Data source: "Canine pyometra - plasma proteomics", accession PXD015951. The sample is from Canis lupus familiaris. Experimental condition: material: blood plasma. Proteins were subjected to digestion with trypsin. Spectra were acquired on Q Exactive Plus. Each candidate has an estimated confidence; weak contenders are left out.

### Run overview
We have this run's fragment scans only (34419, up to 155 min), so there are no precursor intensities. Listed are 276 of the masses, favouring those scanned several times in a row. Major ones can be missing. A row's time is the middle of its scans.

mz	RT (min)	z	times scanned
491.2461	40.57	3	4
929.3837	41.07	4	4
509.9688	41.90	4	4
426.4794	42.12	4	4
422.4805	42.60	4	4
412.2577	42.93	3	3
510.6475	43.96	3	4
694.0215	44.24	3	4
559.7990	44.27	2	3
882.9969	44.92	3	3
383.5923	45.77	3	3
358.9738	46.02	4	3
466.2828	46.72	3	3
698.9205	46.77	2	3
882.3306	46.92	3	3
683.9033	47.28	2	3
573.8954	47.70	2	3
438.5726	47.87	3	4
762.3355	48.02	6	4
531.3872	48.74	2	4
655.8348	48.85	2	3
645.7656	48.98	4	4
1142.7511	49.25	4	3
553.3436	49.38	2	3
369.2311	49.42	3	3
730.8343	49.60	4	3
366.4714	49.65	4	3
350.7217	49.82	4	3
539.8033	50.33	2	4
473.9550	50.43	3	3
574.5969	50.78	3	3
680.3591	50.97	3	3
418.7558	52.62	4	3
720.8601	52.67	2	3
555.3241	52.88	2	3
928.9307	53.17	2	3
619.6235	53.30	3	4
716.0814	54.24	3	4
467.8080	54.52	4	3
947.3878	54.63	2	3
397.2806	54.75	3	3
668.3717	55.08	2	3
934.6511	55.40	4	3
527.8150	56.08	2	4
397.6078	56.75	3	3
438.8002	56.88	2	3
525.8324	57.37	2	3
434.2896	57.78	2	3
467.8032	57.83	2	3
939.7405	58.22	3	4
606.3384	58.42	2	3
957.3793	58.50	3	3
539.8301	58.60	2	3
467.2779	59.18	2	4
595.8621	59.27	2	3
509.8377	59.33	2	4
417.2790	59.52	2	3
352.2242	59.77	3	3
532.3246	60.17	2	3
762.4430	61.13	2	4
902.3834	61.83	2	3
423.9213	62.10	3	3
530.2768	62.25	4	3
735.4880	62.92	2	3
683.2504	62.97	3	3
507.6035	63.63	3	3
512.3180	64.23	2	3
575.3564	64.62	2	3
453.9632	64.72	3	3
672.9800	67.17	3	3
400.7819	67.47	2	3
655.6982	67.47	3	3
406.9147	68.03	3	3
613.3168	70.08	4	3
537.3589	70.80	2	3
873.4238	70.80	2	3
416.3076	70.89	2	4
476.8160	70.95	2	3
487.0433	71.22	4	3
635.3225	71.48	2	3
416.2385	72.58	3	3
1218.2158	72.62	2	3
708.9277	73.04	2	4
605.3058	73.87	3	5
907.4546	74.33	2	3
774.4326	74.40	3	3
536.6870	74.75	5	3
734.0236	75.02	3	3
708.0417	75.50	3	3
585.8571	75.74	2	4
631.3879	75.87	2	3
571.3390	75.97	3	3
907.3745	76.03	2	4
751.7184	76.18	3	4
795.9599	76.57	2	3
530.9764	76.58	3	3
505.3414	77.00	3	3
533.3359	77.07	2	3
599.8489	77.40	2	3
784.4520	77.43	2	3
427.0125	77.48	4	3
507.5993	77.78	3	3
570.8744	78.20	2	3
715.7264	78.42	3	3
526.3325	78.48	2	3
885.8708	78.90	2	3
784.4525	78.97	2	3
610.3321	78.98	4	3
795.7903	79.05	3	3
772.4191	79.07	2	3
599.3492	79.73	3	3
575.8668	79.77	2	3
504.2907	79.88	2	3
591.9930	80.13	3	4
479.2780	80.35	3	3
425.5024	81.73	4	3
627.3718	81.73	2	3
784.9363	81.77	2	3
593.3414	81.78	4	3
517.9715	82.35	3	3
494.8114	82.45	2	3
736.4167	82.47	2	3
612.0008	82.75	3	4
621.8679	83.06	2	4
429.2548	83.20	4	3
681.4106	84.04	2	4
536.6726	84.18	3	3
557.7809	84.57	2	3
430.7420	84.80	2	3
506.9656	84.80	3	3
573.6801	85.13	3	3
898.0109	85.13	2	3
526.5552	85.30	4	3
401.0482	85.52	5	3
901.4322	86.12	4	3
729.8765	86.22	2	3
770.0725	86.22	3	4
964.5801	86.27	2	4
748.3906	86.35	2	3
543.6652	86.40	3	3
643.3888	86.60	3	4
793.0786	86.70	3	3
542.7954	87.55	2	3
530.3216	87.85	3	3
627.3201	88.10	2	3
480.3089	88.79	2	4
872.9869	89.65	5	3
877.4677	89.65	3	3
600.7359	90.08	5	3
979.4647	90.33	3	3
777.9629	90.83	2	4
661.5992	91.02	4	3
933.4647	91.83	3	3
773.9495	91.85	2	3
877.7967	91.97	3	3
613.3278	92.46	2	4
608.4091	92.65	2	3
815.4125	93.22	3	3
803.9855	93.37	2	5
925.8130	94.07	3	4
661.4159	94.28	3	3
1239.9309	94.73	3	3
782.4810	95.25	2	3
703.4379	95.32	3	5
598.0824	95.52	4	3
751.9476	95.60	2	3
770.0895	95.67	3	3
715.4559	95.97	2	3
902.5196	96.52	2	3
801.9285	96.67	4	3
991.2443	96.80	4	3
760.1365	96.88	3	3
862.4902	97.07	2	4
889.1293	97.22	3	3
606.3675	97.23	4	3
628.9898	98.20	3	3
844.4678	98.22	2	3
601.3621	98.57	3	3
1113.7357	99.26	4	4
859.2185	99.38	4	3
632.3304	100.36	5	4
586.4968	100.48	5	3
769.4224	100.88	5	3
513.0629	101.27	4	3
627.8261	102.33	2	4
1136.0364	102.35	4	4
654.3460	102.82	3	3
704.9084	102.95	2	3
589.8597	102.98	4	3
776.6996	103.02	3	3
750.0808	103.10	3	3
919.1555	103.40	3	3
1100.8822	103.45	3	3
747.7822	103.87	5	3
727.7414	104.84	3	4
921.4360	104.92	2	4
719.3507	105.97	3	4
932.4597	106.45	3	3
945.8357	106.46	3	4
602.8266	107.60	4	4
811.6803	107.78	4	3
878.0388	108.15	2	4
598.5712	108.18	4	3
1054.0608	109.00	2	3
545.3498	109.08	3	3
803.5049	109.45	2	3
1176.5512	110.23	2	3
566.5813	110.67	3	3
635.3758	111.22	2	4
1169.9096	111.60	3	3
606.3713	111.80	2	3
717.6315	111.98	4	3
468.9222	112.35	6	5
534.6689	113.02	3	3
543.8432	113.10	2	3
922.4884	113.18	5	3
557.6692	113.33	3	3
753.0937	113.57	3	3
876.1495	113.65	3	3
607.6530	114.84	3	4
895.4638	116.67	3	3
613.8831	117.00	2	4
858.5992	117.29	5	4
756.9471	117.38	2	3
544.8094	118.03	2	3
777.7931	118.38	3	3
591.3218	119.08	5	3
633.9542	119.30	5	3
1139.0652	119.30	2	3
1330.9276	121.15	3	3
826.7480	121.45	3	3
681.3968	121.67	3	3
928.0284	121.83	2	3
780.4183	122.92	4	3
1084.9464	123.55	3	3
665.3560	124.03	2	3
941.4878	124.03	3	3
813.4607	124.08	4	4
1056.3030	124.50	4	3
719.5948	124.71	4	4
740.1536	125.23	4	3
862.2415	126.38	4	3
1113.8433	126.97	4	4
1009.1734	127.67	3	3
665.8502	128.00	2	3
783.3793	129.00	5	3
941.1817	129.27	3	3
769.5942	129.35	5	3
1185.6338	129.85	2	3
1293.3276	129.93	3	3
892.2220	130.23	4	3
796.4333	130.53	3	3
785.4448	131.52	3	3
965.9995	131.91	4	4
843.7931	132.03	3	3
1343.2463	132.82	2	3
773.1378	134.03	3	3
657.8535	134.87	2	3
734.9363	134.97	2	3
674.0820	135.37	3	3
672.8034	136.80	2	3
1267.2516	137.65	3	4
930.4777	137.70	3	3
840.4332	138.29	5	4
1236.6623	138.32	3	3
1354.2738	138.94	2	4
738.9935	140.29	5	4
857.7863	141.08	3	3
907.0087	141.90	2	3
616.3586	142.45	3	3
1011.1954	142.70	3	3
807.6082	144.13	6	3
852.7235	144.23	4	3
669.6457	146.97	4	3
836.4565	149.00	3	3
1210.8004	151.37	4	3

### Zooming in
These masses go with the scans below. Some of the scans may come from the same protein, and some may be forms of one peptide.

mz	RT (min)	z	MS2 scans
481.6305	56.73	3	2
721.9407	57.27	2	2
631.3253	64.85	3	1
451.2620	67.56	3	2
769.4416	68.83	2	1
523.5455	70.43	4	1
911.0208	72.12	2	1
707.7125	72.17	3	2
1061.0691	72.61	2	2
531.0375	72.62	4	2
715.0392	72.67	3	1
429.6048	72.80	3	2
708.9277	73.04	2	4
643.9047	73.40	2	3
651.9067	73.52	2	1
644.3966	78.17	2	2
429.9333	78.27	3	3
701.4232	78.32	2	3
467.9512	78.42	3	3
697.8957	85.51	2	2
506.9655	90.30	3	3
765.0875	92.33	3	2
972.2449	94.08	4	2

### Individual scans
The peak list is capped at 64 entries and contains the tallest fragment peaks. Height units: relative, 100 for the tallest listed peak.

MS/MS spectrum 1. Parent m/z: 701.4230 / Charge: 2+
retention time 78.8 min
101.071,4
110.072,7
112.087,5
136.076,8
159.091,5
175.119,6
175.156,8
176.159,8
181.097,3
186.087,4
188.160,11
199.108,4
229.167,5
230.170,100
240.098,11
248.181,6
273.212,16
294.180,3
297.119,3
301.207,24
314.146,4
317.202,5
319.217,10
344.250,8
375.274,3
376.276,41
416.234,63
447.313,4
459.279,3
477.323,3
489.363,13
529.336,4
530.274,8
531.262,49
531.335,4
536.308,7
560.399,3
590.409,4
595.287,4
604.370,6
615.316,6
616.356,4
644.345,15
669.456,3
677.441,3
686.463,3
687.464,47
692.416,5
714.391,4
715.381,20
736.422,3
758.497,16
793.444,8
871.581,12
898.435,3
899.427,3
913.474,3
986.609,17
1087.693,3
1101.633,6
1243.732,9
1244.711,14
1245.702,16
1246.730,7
Top hit: [TMT6plex]-AN[Deamidated]DIAPTLK[TMT6plex], 99%
Source protein: Haptoglobin (HP, P19006)
Labelled peaks: int PT-H2O = 181.097; int PT = 199.108; tag ion = 230.170; a1 = 273.212; b1 = 301.207; y1 = 376.276; b2 = 416.234; y2 = 489.363; b3 = 531.262; y3 = 590.409; b4 = 644.345; y4-H2O = 669.456; y4 = 687.464; prec-H2O++ = 692.416; b5 = 715.381; y5 = 758.497; y6 = 871.581; b7 = 913.474; y7 = 986.609; y8 = 1101.633

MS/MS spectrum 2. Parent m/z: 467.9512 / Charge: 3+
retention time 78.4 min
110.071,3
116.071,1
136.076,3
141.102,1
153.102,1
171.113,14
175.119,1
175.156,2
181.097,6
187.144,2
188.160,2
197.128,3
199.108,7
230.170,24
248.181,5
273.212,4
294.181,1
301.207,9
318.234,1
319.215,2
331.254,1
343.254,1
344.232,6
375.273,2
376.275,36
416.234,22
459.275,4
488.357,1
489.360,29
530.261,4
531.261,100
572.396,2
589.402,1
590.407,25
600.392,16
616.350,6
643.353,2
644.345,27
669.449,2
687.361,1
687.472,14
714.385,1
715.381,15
The same neutral mass as scan 1, at another charge and at about the same time. Shared peaks include scan 1's b1, b2, b3, b4, b5, y1, y2 and y3.
Top hit: [TMT6plex]-AN[Deamidated]DIAPTLK[TMT6plex], 99%
Source protein: Haptoglobin (HP, P19006)
Labelled peaks: int PT-CO = 171.113; int PT-H2O = 181.097; int PT = 199.108; tag ion = 230.170; a1 = 273.212; b1 = 301.207; y4++ = 344.232; y1 = 376.275; b2 = 416.234; y2 = 489.360; b3 = 531.261; y3-H2O = 572.396; y3 = 590.407; a4 = 616.350; b4 = 644.345; y4-H2O = 669.449; b5 = 715.381

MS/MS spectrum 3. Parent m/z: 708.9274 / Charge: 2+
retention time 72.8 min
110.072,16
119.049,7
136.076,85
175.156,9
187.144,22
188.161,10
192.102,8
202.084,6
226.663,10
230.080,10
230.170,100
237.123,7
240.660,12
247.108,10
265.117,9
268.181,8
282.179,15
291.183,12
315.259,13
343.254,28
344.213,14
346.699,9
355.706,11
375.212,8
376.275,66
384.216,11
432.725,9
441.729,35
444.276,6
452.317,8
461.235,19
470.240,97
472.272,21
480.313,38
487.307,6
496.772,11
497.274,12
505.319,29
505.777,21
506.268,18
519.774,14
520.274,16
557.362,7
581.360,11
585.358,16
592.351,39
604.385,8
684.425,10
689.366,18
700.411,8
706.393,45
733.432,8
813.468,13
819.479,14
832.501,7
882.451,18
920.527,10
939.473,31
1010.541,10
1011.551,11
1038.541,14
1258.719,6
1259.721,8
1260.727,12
Top hit: [TMT6plex]-NQLVEVEK[TMT6plex], 99%
Source protein: Haptoglobin (HP, P19006)
Labelled peaks: tag ion = 230.170; b1 = 344.213; y1 = 376.275; a2 = 444.276; b2 = 472.272; y2-H2O = 487.307; y2 = 505.319; a3 = 557.362; b3 = 585.358; y3 = 604.385; b4 = 684.425; prec-NH3++ = 700.411; y4 = 733.432; b5 = 813.468; y5 = 832.501
Probably co-isolated: [TMT6plex]-LHTEGDGVYTLNSEK[TMT6plex], 3+, precursor 707.71. Ions: b2 = 480.313; b3 = 581.360; y3 = 592.351; y4 = 706.393; y5 = 819.479; b6 = 882.451; y6 = 920.527; b7 = 939.473; b8 = 1038.541

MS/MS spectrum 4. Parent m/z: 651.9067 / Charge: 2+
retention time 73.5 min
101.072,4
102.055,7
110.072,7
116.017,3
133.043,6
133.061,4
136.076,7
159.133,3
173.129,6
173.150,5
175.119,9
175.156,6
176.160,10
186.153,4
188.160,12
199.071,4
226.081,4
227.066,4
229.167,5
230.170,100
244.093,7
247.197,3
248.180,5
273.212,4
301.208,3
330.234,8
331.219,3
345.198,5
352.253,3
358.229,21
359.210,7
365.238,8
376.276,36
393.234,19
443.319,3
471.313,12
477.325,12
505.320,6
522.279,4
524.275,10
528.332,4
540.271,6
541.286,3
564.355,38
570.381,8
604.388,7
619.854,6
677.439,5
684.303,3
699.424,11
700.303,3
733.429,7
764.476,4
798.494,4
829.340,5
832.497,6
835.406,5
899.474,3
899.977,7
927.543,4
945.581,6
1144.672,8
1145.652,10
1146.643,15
Against scan 3, this peptide measures about 114.04 Da lighter. The peaks in common include that scan's y1, y2, y3, y4 and y5. Moved by the same mass: that scan's b2 to 358.229 (b1 here), b3 to 471.313 (b2 here), b4 to 570.381 (b3 here), b5 to 699.424 (b4 here).
Top hit: [TMT6plex]-QLVEVEK[TMT6plex], 99%
Source protein: Haptoglobin (HP, P19006)
Labelled peaks: immonium Q = 101.072; immonium E = 102.055; tag ion = 230.170; a1 = 330.234; b1 = 358.229; y1 = 376.276; a2 = 443.319; b2 = 471.313; y2 = 505.320; b3 = 570.381; y3 = 604.388; b4 = 699.424; y4 = 733.429; b5 = 798.494; y5 = 832.497; b6 = 927.543; y6 = 945.581

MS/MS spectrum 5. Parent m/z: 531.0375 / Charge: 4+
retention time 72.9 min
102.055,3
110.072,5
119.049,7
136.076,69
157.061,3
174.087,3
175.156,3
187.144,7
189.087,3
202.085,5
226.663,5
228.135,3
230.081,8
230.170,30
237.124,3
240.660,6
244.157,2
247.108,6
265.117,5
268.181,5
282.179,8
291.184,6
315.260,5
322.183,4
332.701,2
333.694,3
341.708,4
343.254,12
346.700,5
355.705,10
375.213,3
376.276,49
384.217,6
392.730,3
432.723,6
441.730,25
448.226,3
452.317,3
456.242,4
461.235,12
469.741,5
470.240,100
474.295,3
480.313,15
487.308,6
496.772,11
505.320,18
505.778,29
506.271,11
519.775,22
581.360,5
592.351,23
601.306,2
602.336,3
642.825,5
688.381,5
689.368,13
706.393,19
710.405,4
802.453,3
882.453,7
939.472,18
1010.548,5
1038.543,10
Top hit: [TMT6plex]-LHTEGDGVYTLNSEK[TMT6plex], 99%
Source protein: Haptoglobin (HP, P19006)
Labelled peaks: immonium E = 102.055; immonium H = 110.072; immonium Y = 136.076; int LN = 228.135; tag ion = 230.170; int YT-CO = 237.124; b2++ = 240.660; y2-H2O++ = 244.157; int YT-H2O = 247.108; int YT = 265.117; b3-H2O++ = 282.179; b3++ = 291.184; a1 = 315.260; b1 = 343.254; b4-H2O++ = 346.700; b4++ = 355.705; b5-H2O++ = 375.213; y1 = 376.276; b5++ = 384.217; b6-H2O++ = 432.723; b6++ = 441.730; a2 = 452.317; b7-H2O++ = 461.235; b7++ = 470.240; b2 = 480.313; y2-H2O = 487.308; y2 = 505.320; b8++ = 519.775; b3 = 581.360; y3 = 592.351; b9++ = 601.306; b10-H2O++ = 642.825; y4-H2O = 688.381; y4-NH3 = 689.368; y4 = 706.393; b4 = 710.405; y5-NH3 = 802.453; b6 = 882.453; b7 = 939.472; a8 = 1010.548; b8 = 1038.543

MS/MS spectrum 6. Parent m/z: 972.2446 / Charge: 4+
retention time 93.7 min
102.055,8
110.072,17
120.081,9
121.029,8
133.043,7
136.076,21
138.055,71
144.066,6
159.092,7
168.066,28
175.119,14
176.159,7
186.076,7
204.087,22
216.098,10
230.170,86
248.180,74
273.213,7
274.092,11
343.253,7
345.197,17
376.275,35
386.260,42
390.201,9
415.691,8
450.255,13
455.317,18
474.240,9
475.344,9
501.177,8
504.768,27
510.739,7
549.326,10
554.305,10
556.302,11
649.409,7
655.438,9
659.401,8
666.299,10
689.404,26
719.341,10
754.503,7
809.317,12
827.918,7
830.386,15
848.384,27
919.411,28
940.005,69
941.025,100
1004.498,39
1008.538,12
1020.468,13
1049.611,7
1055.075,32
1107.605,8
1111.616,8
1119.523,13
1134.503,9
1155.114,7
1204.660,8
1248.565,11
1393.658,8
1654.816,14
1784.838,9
Top hit: [TMT6plex]-EDTGSEATNNTEVSLPK[TMT6plex]PPVIEN[Deamidated]GYVEHMIR, 98%
Source protein: Haptoglobin (HP, P19006)
Labelled peaks: immonium E = 102.055; immonium H = 110.072; immonium Y = 136.076; y1 = 175.119; tag ion = 230.170; b2 = 474.240; y4 = 556.302; int SLPK[TMT6plex] = 655.438; b5 = 719.341; y14++ = 827.918; b6 = 848.384; b7 = 919.411; y8 = 1004.498; b8 = 1020.468; y16++ = 1055.075; y17++ = 1111.616; y9 = 1119.523; b9 = 1134.503; y19++ = 1204.660; b10 = 1248.565; y14 = 1654.816

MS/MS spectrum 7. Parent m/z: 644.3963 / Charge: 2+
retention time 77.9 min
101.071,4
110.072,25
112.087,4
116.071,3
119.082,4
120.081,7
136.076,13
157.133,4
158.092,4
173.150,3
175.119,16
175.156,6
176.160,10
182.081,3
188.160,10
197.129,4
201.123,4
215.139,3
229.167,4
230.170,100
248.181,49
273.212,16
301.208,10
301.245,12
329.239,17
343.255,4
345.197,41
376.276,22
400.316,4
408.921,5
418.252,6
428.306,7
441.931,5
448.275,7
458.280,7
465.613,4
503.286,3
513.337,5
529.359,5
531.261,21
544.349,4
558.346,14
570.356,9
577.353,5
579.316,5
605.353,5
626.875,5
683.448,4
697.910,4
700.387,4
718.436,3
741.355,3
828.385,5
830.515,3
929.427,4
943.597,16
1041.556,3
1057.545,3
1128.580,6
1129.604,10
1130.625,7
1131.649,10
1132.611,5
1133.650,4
Top hit: [TMT6plex]-N[Deamidated]LFLGHK[TMT6plex], 99%
Source protein: Haptoglobin (HP, P19006)
Labelled peaks: immonium H = 110.072; immonium F = 120.081; tag ion = 230.170; b1 = 345.197; y1 = 376.276; b2 = 458.280; y2 = 513.337; y3 = 570.356; a3 = 577.353; b3 = 605.353; y4 = 683.448; b4 = 718.436; y5 = 830.515; y6 = 943.597

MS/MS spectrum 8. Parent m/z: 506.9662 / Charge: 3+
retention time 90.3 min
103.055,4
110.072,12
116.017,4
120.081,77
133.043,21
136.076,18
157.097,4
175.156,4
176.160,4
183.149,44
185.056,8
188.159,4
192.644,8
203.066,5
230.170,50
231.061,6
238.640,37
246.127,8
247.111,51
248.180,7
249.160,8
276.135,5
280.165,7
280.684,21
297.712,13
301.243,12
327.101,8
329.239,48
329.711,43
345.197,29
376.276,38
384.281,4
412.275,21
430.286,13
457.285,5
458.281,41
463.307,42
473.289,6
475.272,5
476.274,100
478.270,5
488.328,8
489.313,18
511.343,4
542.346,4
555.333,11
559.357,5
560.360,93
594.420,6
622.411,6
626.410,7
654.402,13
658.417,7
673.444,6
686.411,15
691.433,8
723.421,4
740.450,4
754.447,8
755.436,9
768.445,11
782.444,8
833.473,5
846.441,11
Top hit: [TMT6plex]-VM[Oxidation]PIC[Carbamidomethyl]LPSK[TMT6plex], 99%
Source protein: Haptoglobin (HP, P19006)
Labelled peaks: immonium C(cam) = 133.043; tag ion = 230.170; y3++ = 280.684; a1 = 301.243; b1 = 329.239; y1 = 376.276; b2-CH4SO = 412.275; y2 = 463.307; b2 = 476.274; y3-H2O = 542.346; y3 = 560.360; b4-CH4SO = 622.411; a4 = 658.417; y4 = 673.444; b4 = 686.411; b5-CH4SO = 782.444; y5 = 833.473; b5 = 846.441

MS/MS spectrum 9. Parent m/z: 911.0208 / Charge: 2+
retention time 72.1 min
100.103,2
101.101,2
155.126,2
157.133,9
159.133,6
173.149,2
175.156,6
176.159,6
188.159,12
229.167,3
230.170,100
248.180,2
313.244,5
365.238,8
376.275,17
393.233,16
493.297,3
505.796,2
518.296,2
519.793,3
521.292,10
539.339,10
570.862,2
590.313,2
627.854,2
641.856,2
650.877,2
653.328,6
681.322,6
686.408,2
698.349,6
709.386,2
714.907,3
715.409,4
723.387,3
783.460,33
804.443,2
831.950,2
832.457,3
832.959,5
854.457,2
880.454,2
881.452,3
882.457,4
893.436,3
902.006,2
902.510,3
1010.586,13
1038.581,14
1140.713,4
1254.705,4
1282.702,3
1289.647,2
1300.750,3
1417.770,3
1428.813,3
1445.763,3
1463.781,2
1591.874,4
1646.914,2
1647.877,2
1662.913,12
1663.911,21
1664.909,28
Top hit: [TMT6plex]-YQC[Carbamidomethyl]K[TMT6plex]PFYK[TMT6plex], 99%
Source protein: Haptoglobin (HP, P19006)
Labelled peaks: tag ion = 230.170; a1 = 365.238; y1 = 376.275; b1 = 393.233; a2 = 493.297; b4++ = 519.793; b2 = 521.292; y2 = 539.339; y5++ = 570.862; b6++ = 641.856; y6++ = 650.877; a3 = 653.328; b3 = 681.322; y3 = 686.408; y7++ = 714.907; y7++ isotope = 715.409; b7++ = 723.387; y4 = 783.460; prec-NH3++ = 902.510; a4 = 1010.586; b4 = 1038.581; y5 = 1140.713; a6 = 1254.705; b6 = 1282.702; y6 = 1300.750; a7 = 1417.770; y7 = 1428.813; b7 = 1445.763

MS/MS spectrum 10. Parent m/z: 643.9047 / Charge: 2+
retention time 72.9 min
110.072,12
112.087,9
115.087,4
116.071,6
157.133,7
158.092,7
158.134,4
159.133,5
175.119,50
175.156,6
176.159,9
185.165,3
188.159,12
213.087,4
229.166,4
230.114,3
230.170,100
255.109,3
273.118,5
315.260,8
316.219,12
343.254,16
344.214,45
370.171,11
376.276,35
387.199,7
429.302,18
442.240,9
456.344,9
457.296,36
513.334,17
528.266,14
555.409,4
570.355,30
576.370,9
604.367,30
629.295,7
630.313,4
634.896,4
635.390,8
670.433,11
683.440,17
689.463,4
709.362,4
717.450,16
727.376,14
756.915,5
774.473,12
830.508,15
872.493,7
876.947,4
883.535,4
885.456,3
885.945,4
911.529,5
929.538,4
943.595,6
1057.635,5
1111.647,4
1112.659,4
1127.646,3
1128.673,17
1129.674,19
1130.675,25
Against scan 7, this peptide measures about 0.98 Da lighter. The peaks in common include scan 7's y1, y2, y3, y4, y5 and y6. Shifted by that mass: that scan's b1 to 344.214, b2 to 457.296, b3 to 604.367, b4 to 717.450.
Top hit: [TMT6plex]-NLFLGHK[TMT6plex], 99%
Source protein: Haptoglobin (HP, P19006)
Labelled peaks: immonium H = 110.072; tag ion = 230.170; a1 = 316.219; b1 = 344.214; y1 = 376.276; a2 = 429.302; b2 = 457.296; y2 = 513.334; y3 = 570.355; a3 = 576.370; b3 = 604.367; prec-H2O++ = 634.896; prec-NH3++ = 635.390; y4 = 683.440; b4 = 717.450; b5 = 774.473; y5 = 830.508; a6 = 883.535; b6 = 911.529; y6 = 943.595
Probably co-isolated: [TMT6plex]-LLVDSDGDRPSGVPDR, 3+, precursor 643.01. Ions: y1 = 175.119; y3 = 387.199; b3 = 555.409; b4 = 670.433; y7 = 727.376; b6 = 872.493

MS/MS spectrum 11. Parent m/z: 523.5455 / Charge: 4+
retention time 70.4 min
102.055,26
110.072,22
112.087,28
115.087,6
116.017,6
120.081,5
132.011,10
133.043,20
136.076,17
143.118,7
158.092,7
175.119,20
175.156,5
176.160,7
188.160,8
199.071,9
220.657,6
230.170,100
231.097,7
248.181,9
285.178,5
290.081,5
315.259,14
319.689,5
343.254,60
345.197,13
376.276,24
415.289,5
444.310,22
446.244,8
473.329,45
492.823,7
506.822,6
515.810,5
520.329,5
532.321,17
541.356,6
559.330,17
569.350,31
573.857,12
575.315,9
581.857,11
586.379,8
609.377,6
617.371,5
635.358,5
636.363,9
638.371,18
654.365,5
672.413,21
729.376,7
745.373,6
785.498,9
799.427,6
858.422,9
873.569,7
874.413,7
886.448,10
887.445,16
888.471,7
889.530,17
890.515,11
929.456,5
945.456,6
Top hit: no peptide assigned

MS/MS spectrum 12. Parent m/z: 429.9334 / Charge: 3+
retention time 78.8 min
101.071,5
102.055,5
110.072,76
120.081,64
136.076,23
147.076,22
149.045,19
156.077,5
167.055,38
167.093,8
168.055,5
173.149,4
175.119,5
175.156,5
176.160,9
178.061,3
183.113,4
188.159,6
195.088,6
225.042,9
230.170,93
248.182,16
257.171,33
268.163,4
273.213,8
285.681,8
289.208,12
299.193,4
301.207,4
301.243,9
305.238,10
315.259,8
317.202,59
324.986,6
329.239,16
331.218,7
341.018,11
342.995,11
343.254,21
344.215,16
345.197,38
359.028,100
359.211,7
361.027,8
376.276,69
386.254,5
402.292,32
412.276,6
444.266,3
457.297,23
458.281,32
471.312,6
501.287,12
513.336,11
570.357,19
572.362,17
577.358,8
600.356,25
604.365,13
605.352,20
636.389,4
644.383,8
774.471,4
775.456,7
The same neutral mass as scan 7, at another charge. Shared peaks include scan 7's b1, b2, b3, y1, y2 and y3.
Top hit: [TMT6plex]-N[Deamidated]LFLGHK[TMT6plex], 98%
Source protein: Haptoglobin (HP, P19006)
Labelled peaks: immonium H = 110.072; immonium F = 120.081; tag ion = 230.170; y2++ = 257.171; y3++ = 285.681; a1 = 317.202; b1 = 345.197; y1 = 376.276; b2 = 458.281; y2 = 513.336; y3 = 570.357; a3 = 577.358; b3 = 605.352; b5 = 775.456

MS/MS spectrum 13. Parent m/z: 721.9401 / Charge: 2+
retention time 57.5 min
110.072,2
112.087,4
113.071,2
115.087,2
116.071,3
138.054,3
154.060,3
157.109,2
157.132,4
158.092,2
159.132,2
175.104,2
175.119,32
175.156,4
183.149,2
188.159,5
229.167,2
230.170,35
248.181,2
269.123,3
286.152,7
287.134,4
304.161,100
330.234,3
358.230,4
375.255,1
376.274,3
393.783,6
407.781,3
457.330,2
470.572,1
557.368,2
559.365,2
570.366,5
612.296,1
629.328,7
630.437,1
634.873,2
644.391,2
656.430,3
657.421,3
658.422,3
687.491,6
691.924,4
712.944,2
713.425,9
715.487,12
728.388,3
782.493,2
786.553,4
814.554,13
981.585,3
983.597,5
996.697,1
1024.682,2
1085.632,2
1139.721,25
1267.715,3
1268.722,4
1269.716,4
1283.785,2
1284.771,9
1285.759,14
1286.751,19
Top hit: [TMT6plex]-QK[TMT6plex]VPIDER, 99%
Source protein: Haptoglobin (HP, P19006)
Labelled peaks: immonium R-NH3 = 112.087; y1-H2O = 157.109; y1-NH3 = 158.092; y1 = 175.119; tag ion = 230.170; y2-H2O = 286.152; y2-NH3 = 287.134; y2 = 304.161; a1 = 330.234; b1 = 358.230; int K[TMT6plex]V = 457.330; b6++ = 570.366; y5-NH3 = 612.296; y5 = 629.328; b7++ = 634.873; a2 = 687.491; prec-H2O++ = 712.944; prec-NH3++ = 713.425; b2 = 715.487; y6 = 728.388; a3 = 786.553; b3 = 814.554; a5 = 996.697; b5 = 1024.682; y7 = 1085.632; b6 = 1139.721

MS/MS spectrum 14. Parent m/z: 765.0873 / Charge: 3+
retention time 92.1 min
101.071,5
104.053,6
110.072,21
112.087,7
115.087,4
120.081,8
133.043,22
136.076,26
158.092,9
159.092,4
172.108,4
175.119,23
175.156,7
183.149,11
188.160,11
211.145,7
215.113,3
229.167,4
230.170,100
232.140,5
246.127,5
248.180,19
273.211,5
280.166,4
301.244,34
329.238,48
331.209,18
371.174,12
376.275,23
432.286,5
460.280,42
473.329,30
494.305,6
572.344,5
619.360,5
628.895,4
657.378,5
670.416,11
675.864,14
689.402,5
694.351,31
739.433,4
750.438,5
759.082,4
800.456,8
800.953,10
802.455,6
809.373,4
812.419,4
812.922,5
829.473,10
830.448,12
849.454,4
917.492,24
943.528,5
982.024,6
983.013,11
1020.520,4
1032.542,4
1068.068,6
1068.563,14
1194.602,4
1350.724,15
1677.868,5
Top hit: [TMT6plex]-VMPIC[Carbamidomethyl]LPSK[TMT6plex]DYAEVGR, 99%
Source protein: Haptoglobin (HP, P19006)
Labelled peaks: immonium M = 104.053; immonium R-NH3 = 112.087; immonium C(cam) = 133.043; immonium Y = 136.076; y1-NH3 = 158.092; y1 = 175.119; int PI-CO = 183.149; int PI = 211.145; y2-NH3 = 215.113; tag ion = 230.170; y2 = 232.140; a1 = 301.244; b1 = 329.238; y3 = 331.209; int PIC[Carbamidomethyl] = 371.174; a2 = 432.286; b2 = 460.280; int PSK[TMT6plex]D = 657.378; b4 = 670.416; y10++ = 675.864; y6 = 694.351; prec-H2O+++ = 759.082; b10++ = 800.456; b10++ isotope = 800.953; a5 = 802.455; y7 = 809.373; y12++ = 812.419; y12++ isotope = 812.922; b5 = 830.448; b12++ = 917.492; b6 = 943.528; b13++ = 982.024; y15++ = 983.013; y10 = 1350.724

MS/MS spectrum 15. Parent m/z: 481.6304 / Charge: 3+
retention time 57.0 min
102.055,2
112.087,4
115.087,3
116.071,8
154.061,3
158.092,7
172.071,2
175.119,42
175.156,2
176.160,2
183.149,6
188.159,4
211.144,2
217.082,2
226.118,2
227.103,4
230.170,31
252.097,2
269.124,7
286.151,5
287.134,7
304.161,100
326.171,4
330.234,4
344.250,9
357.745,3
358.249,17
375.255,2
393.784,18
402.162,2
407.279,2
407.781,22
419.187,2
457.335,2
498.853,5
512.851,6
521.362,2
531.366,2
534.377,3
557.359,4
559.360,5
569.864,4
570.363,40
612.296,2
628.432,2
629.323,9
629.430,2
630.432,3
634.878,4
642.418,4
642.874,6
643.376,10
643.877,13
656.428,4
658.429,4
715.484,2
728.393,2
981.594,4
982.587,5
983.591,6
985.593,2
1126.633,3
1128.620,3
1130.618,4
Same neutral mass as scan 13, in a different charge state. The peaks in common include that scan's b2, b6++, b7++, y1, y2, y5 and y6.
Top hit: [TMT6plex]-QK[TMT6plex]VPIDER, 99%
Source protein: Haptoglobin (HP, P19006)
Labelled peaks: immonium E = 102.055; immonium R-NH3 = 112.087; y1-NH3 = 158.092; y1 = 175.119; int PI-CO = 183.149; int PI = 211.144; tag ion = 230.170; y2-H2O = 286.151; y2-NH3 = 287.134; y2 = 304.161; int PID = 326.171; a1 = 330.234; b2++ = 358.249; y3-NH3 = 402.162; b3++ = 407.781; y3 = 419.187; int K[TMT6plex]V = 457.335; b5++ = 512.851; b6++ = 570.363; y5-NH3 = 612.296; y5 = 629.323; b7++ = 634.878; b2 = 715.484; y6 = 728.393

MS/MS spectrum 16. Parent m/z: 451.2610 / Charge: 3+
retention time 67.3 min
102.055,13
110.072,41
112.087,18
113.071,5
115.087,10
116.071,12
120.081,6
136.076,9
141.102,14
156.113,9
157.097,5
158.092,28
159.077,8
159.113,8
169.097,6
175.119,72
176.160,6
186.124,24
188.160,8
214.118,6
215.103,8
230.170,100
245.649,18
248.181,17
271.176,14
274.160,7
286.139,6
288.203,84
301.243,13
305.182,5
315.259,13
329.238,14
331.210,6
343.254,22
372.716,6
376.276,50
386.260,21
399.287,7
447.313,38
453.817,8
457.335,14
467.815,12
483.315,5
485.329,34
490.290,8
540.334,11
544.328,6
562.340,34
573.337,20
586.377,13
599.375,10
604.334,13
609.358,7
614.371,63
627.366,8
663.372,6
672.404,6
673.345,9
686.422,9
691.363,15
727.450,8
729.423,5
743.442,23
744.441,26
Top hit: [TMT6plex]-IM[Oxidation]GGSVDAK[TMT6plex], 99%
Source protein: Haptoglobin (HP, P19006)
Labelled peaks: tag ion = 230.170; a1 = 315.259; y4++ = 331.210; b1 = 343.254; y1 = 376.276; y2 = 447.313; b3-CH4SO = 483.315; b2 = 490.290; b4-CH4SO = 540.334; y3-H2O = 544.328; y3 = 562.340; b4 = 604.334; b5-CH4SO = 627.366; a5 = 663.372; b5 = 691.363

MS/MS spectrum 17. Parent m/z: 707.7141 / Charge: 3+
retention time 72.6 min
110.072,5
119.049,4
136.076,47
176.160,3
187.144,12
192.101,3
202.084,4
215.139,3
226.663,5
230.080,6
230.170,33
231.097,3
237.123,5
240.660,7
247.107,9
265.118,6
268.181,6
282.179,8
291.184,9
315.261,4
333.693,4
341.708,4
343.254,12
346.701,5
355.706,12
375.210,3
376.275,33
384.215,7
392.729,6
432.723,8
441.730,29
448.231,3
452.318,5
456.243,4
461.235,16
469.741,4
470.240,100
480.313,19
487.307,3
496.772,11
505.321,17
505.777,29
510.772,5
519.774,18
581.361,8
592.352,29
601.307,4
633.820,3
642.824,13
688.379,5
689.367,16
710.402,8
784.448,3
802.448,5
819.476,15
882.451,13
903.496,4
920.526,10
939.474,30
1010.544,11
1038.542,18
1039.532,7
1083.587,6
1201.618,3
The same neutral mass as scan 5, at another charge and at about the same time. Shared peaks include that scan's b7, b7++, b8, b8++, b9++, y1, y2 and y3.
Top hit: [TMT6plex]-LHTEGDGVYTLNSEK[TMT6plex], 99%
Source protein: Haptoglobin (HP, P19006)
Labelled peaks: immonium H = 110.072; immonium Y = 136.076; int TL-CO = 187.144; int NS = 202.084; int TL = 215.139; tag ion = 230.170; int TE = 231.097; int YT-CO = 237.123; b2++ = 240.660; int YT-H2O = 247.107; int YT = 265.118; b3-H2O++ = 282.179; b3++ = 291.184; a1 = 315.261; b1 = 343.254; b4-H2O++ = 346.701; b4++ = 355.706; b5-H2O++ = 375.210; y1 = 376.275; b5++ = 384.215; b6-H2O++ = 432.723; b6++ = 441.730; a2 = 452.318; b7-H2O++ = 461.235; b7++ = 470.240; b2 = 480.313; y2-H2O = 487.307; y2 = 505.321; b8-H2O++ = 510.772; b8++ = 519.774; b3 = 581.361; y3 = 592.352; b9++ = 601.307; b10-H2O++ = 642.824; y4-H2O = 688.379; y4-NH3 = 689.367; b4 = 710.402; y5-NH3 = 802.448; y5 = 819.476; b6 = 882.451; y6-NH3 = 903.496; y6 = 920.526; b7 = 939.474; a8 = 1010.544; b8 = 1038.542; y7 = 1083.587

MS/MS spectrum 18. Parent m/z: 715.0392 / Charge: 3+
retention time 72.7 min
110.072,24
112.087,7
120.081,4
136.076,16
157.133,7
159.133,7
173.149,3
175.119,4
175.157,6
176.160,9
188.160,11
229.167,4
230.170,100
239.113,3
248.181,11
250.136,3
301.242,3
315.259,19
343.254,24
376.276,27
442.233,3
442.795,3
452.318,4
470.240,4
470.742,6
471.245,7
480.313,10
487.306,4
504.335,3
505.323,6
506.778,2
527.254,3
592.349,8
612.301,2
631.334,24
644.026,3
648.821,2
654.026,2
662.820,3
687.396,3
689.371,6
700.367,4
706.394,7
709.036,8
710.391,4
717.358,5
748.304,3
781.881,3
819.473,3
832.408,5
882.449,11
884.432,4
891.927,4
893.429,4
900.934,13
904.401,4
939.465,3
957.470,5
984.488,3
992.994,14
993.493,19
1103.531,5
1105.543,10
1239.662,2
Top hit: none found

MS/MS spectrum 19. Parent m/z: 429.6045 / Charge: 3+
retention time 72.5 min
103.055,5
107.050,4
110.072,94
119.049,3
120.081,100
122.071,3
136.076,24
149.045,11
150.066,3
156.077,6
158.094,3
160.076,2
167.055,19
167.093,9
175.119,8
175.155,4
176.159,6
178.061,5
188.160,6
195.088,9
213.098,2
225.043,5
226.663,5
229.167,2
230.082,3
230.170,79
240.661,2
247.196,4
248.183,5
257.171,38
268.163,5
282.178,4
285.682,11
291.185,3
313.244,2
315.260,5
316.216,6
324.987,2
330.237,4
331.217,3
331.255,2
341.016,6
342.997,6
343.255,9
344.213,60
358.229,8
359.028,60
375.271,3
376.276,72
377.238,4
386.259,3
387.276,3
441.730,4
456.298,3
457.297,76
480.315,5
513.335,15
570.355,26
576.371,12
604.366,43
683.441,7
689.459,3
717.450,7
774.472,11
Same neutral mass as scan 10, at another charge and at about the same time. Shared peaks include that scan's b2, b3, b4, b5, y1, y2, y3 and y4.
Top hit: [TMT6plex]-NLFLGHK[TMT6plex], 99%
Source protein: Haptoglobin (HP, P19006)
Labelled peaks: immonium H = 110.072; immonium F = 120.081; int GH-CO = 167.093; int GH = 195.088; tag ion = 230.170; y2++ = 257.171; y3++ = 285.682; a1 = 316.216; b1 = 344.213; y1 = 376.276; b2 = 457.297; y2 = 513.335; y3 = 570.355; a3 = 576.371; b3 = 604.366; y4 = 683.441; a4 = 689.459; b4 = 717.450; b5 = 774.472

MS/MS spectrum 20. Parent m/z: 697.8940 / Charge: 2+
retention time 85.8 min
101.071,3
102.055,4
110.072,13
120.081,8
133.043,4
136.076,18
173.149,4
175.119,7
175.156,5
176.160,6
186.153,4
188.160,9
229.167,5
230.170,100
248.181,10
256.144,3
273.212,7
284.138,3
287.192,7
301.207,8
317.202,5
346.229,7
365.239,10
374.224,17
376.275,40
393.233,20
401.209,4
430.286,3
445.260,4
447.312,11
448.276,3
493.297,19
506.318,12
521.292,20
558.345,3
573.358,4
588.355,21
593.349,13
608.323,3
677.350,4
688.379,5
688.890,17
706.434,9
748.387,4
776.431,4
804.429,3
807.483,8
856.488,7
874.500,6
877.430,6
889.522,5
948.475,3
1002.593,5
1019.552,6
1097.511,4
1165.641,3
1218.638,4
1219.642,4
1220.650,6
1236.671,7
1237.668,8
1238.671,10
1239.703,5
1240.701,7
Top hit: [TMT6plex]-GSFP[Oxidation]WQAK[TMT6plex], 35%; [TMT6plex]-GSFPW[Oxidation]QAK[TMT6plex], 25%; other, 40%
Source protein: Haptoglobin (HP, P19006), if the peptide is right
Labelled peaks (top candidate): immonium Q = 101.071; immonium F = 120.081; tag ion = 230.170; b1 = 287.192; a2 = 346.229; b2 = 374.224; y1 = 376.275; y2-NH3 = 430.286; y2 = 447.312; a3 = 493.297; b3 = 521.292; y3-NH3 = 558.345; prec-H2O++ = 688.890; y5 = 874.500; b6 = 948.475

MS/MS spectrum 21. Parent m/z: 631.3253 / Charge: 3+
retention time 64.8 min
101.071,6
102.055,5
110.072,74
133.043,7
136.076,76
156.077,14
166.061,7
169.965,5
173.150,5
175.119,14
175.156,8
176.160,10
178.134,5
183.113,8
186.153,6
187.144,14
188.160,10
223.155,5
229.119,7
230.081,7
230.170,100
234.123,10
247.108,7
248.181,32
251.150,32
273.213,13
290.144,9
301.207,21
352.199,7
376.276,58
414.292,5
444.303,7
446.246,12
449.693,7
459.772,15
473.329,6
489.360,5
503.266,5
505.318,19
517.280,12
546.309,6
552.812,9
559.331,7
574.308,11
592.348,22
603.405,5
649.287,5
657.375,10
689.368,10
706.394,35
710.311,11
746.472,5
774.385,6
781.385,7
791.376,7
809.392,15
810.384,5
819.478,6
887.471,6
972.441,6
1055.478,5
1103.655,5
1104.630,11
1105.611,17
Compared with scan 17, this peptide measures about 229.17 Da lighter. Shared peaks include that scan's y1, y2, y3 and y5. Moved by the same mass: scan 17's b2 to 251.150, b3 to 352.199, b7 to 710.311.
Top hit: LHTEGDGVYTLNSEK[TMT6plex], 99%
Source protein: Haptoglobin (HP, P19006)
Labelled peaks: immonium E = 102.055; immonium H = 110.072; immonium Y = 136.076; a2 = 223.155; tag ion = 230.170; b2 = 251.150; b3 = 352.199; y1 = 376.276; y2 = 505.318; y3 = 592.348; y4-NH3 = 689.368; y4 = 706.394; b7 = 710.311; y5 = 819.478; b9 = 972.441; b10-H2O = 1055.478

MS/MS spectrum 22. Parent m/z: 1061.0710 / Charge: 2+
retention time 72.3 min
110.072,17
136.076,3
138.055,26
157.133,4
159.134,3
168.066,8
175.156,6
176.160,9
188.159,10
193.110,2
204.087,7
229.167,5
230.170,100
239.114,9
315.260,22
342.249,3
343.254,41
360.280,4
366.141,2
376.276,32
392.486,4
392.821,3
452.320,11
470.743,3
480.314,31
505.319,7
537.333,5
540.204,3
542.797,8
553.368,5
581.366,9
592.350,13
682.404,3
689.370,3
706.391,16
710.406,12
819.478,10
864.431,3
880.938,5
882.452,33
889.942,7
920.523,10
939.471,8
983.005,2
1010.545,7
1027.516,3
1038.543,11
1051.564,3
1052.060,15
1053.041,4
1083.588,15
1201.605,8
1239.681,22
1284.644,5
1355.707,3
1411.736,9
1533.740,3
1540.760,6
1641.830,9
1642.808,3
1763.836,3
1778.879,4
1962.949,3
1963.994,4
The same neutral mass as scan 5, in a different charge state. Recurring here: that scan's b4, b6, b7, b8, y1, y2, y3 and y4.
Top hit: [TMT6plex]-LHTEGDGVYTLNSEK[TMT6plex], 99%
Source protein: Haptoglobin (HP, P19006)
Labelled peaks: immonium H = 110.072; immonium Y = 136.076; tag ion = 230.170; int HT = 239.114; a1 = 315.260; b1 = 343.254; y1 = 376.276; a2 = 452.320; b2 = 480.314; y2 = 505.319; a3 = 553.368; b3 = 581.366; y3 = 592.350; a4 = 682.404; y4-NH3 = 689.370; y4 = 706.391; b4 = 710.406; y5 = 819.478; y14-H2O++ = 880.938; b6 = 882.452; y14++ = 889.942; y6 = 920.523; b7 = 939.471; a8 = 1010.545; b8 = 1038.543; prec-H2O++ = 1052.060; y7 = 1083.588; b9 = 1201.605; y9 = 1239.681; b10-H2O = 1284.644; y11 = 1411.736; y12 = 1540.760; y13 = 1641.830; y14 = 1778.879

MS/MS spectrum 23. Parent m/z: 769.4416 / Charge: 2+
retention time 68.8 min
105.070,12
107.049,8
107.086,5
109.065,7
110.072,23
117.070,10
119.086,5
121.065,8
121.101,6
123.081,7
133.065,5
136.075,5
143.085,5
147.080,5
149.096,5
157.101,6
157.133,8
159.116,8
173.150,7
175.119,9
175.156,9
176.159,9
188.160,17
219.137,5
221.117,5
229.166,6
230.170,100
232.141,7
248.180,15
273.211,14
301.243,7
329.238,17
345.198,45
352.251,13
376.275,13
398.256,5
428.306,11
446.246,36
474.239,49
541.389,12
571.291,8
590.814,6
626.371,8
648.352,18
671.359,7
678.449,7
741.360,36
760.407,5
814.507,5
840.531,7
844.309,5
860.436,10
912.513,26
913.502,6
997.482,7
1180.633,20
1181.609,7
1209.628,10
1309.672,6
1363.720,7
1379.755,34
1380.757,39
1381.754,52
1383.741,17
Top hit: [TMT6plex]-VVLHPDYSK[TMT6plex] plus a sodium ion in place of a proton (+21.982 Da), site not determined, 90%
Source protein: Haptoglobin (HP, P19006)
Labelled peaks: immonium H = 110.072; immonium Y = 136.075; tag ion = 230.170; a1 = 301.243; b1 = 329.238; y1 = 376.275; b2 = 428.306; b3 = 541.389; y3 = 626.371; b4 = 678.449; y5 = 860.436; b6 = 912.513; y6 = 997.482; y8 = 1209.628

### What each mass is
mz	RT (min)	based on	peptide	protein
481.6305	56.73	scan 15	[TMT6plex]-QK[TMT6plex]VPIDER	HP
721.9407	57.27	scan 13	[TMT6plex]-QK[TMT6plex]VPIDER	HP
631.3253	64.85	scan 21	LHTEGDGVYTLNSEK[TMT6plex]	HP
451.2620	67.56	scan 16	[TMT6plex]-IM[Oxidation]GGSVDAK[TMT6plex]	HP
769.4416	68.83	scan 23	[TMT6plex]-VVLHPDYSK[TMT6plex] plus a sodium ion in place of a proton (+21.982 Da), site not determined	HP
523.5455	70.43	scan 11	no label	-
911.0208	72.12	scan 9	[TMT6plex]-YQC[Carbamidomethyl]K[TMT6plex]PFYK[TMT6plex]	HP
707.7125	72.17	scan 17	[TMT6plex]-LHTEGDGVYTLNSEK[TMT6plex]	HP
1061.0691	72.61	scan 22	[TMT6plex]-LHTEGDGVYTLNSEK[TMT6plex]	HP
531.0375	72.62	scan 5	[TMT6plex]-LHTEGDGVYTLNSEK[TMT6plex]	HP
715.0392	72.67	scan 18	no label	-
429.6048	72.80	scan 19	[TMT6plex]-NLFLGHK[TMT6plex]	HP
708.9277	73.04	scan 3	[TMT6plex]-NQLVEVEK[TMT6plex]	HP
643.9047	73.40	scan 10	[TMT6plex]-NLFLGHK[TMT6plex]	HP
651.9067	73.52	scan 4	[TMT6plex]-QLVEVEK[TMT6plex]	HP
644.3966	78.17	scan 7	[TMT6plex]-N[Deamidated]LFLGHK[TMT6plex]	HP
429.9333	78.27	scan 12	[TMT6plex]-N[Deamidated]LFLGHK[TMT6plex]	HP
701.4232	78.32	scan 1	[TMT6plex]-AN[Deamidated]DIAPTLK[TMT6plex]	HP
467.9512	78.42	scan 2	[TMT6plex]-AN[Deamidated]DIAPTLK[TMT6plex]	HP
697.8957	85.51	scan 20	[TMT6plex]-GSFP[Oxidation]WQAK[TMT6plex] (only a guess)	HP, if the peptide is right
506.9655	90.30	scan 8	[TMT6plex]-VM[Oxidation]PIC[Carbamidomethyl]LPSK[TMT6plex]	HP
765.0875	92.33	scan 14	[TMT6plex]-VMPIC[Carbamidomethyl]LPSK[TMT6plex]DYAEVGR	HP
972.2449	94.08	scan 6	[TMT6plex]-EDTGSEATNNTEVSLPK[TMT6plex]PPVIEN[Deamidated]GYVEHMIR	HP

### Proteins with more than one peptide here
- Scans 1, 2, 3, 4, 5, 6, 7, 8, 9, 10, 12, 13, 14, 15, 16, 17, 19, 21, 22 and 23: 12 peptides of Haptoglobin (HP, P19006). These scans cover residues 1-54, 85-93, 126-132, 137-145, 151-167 and 177-200 of its 329 residues. Scan 20 may belong here too.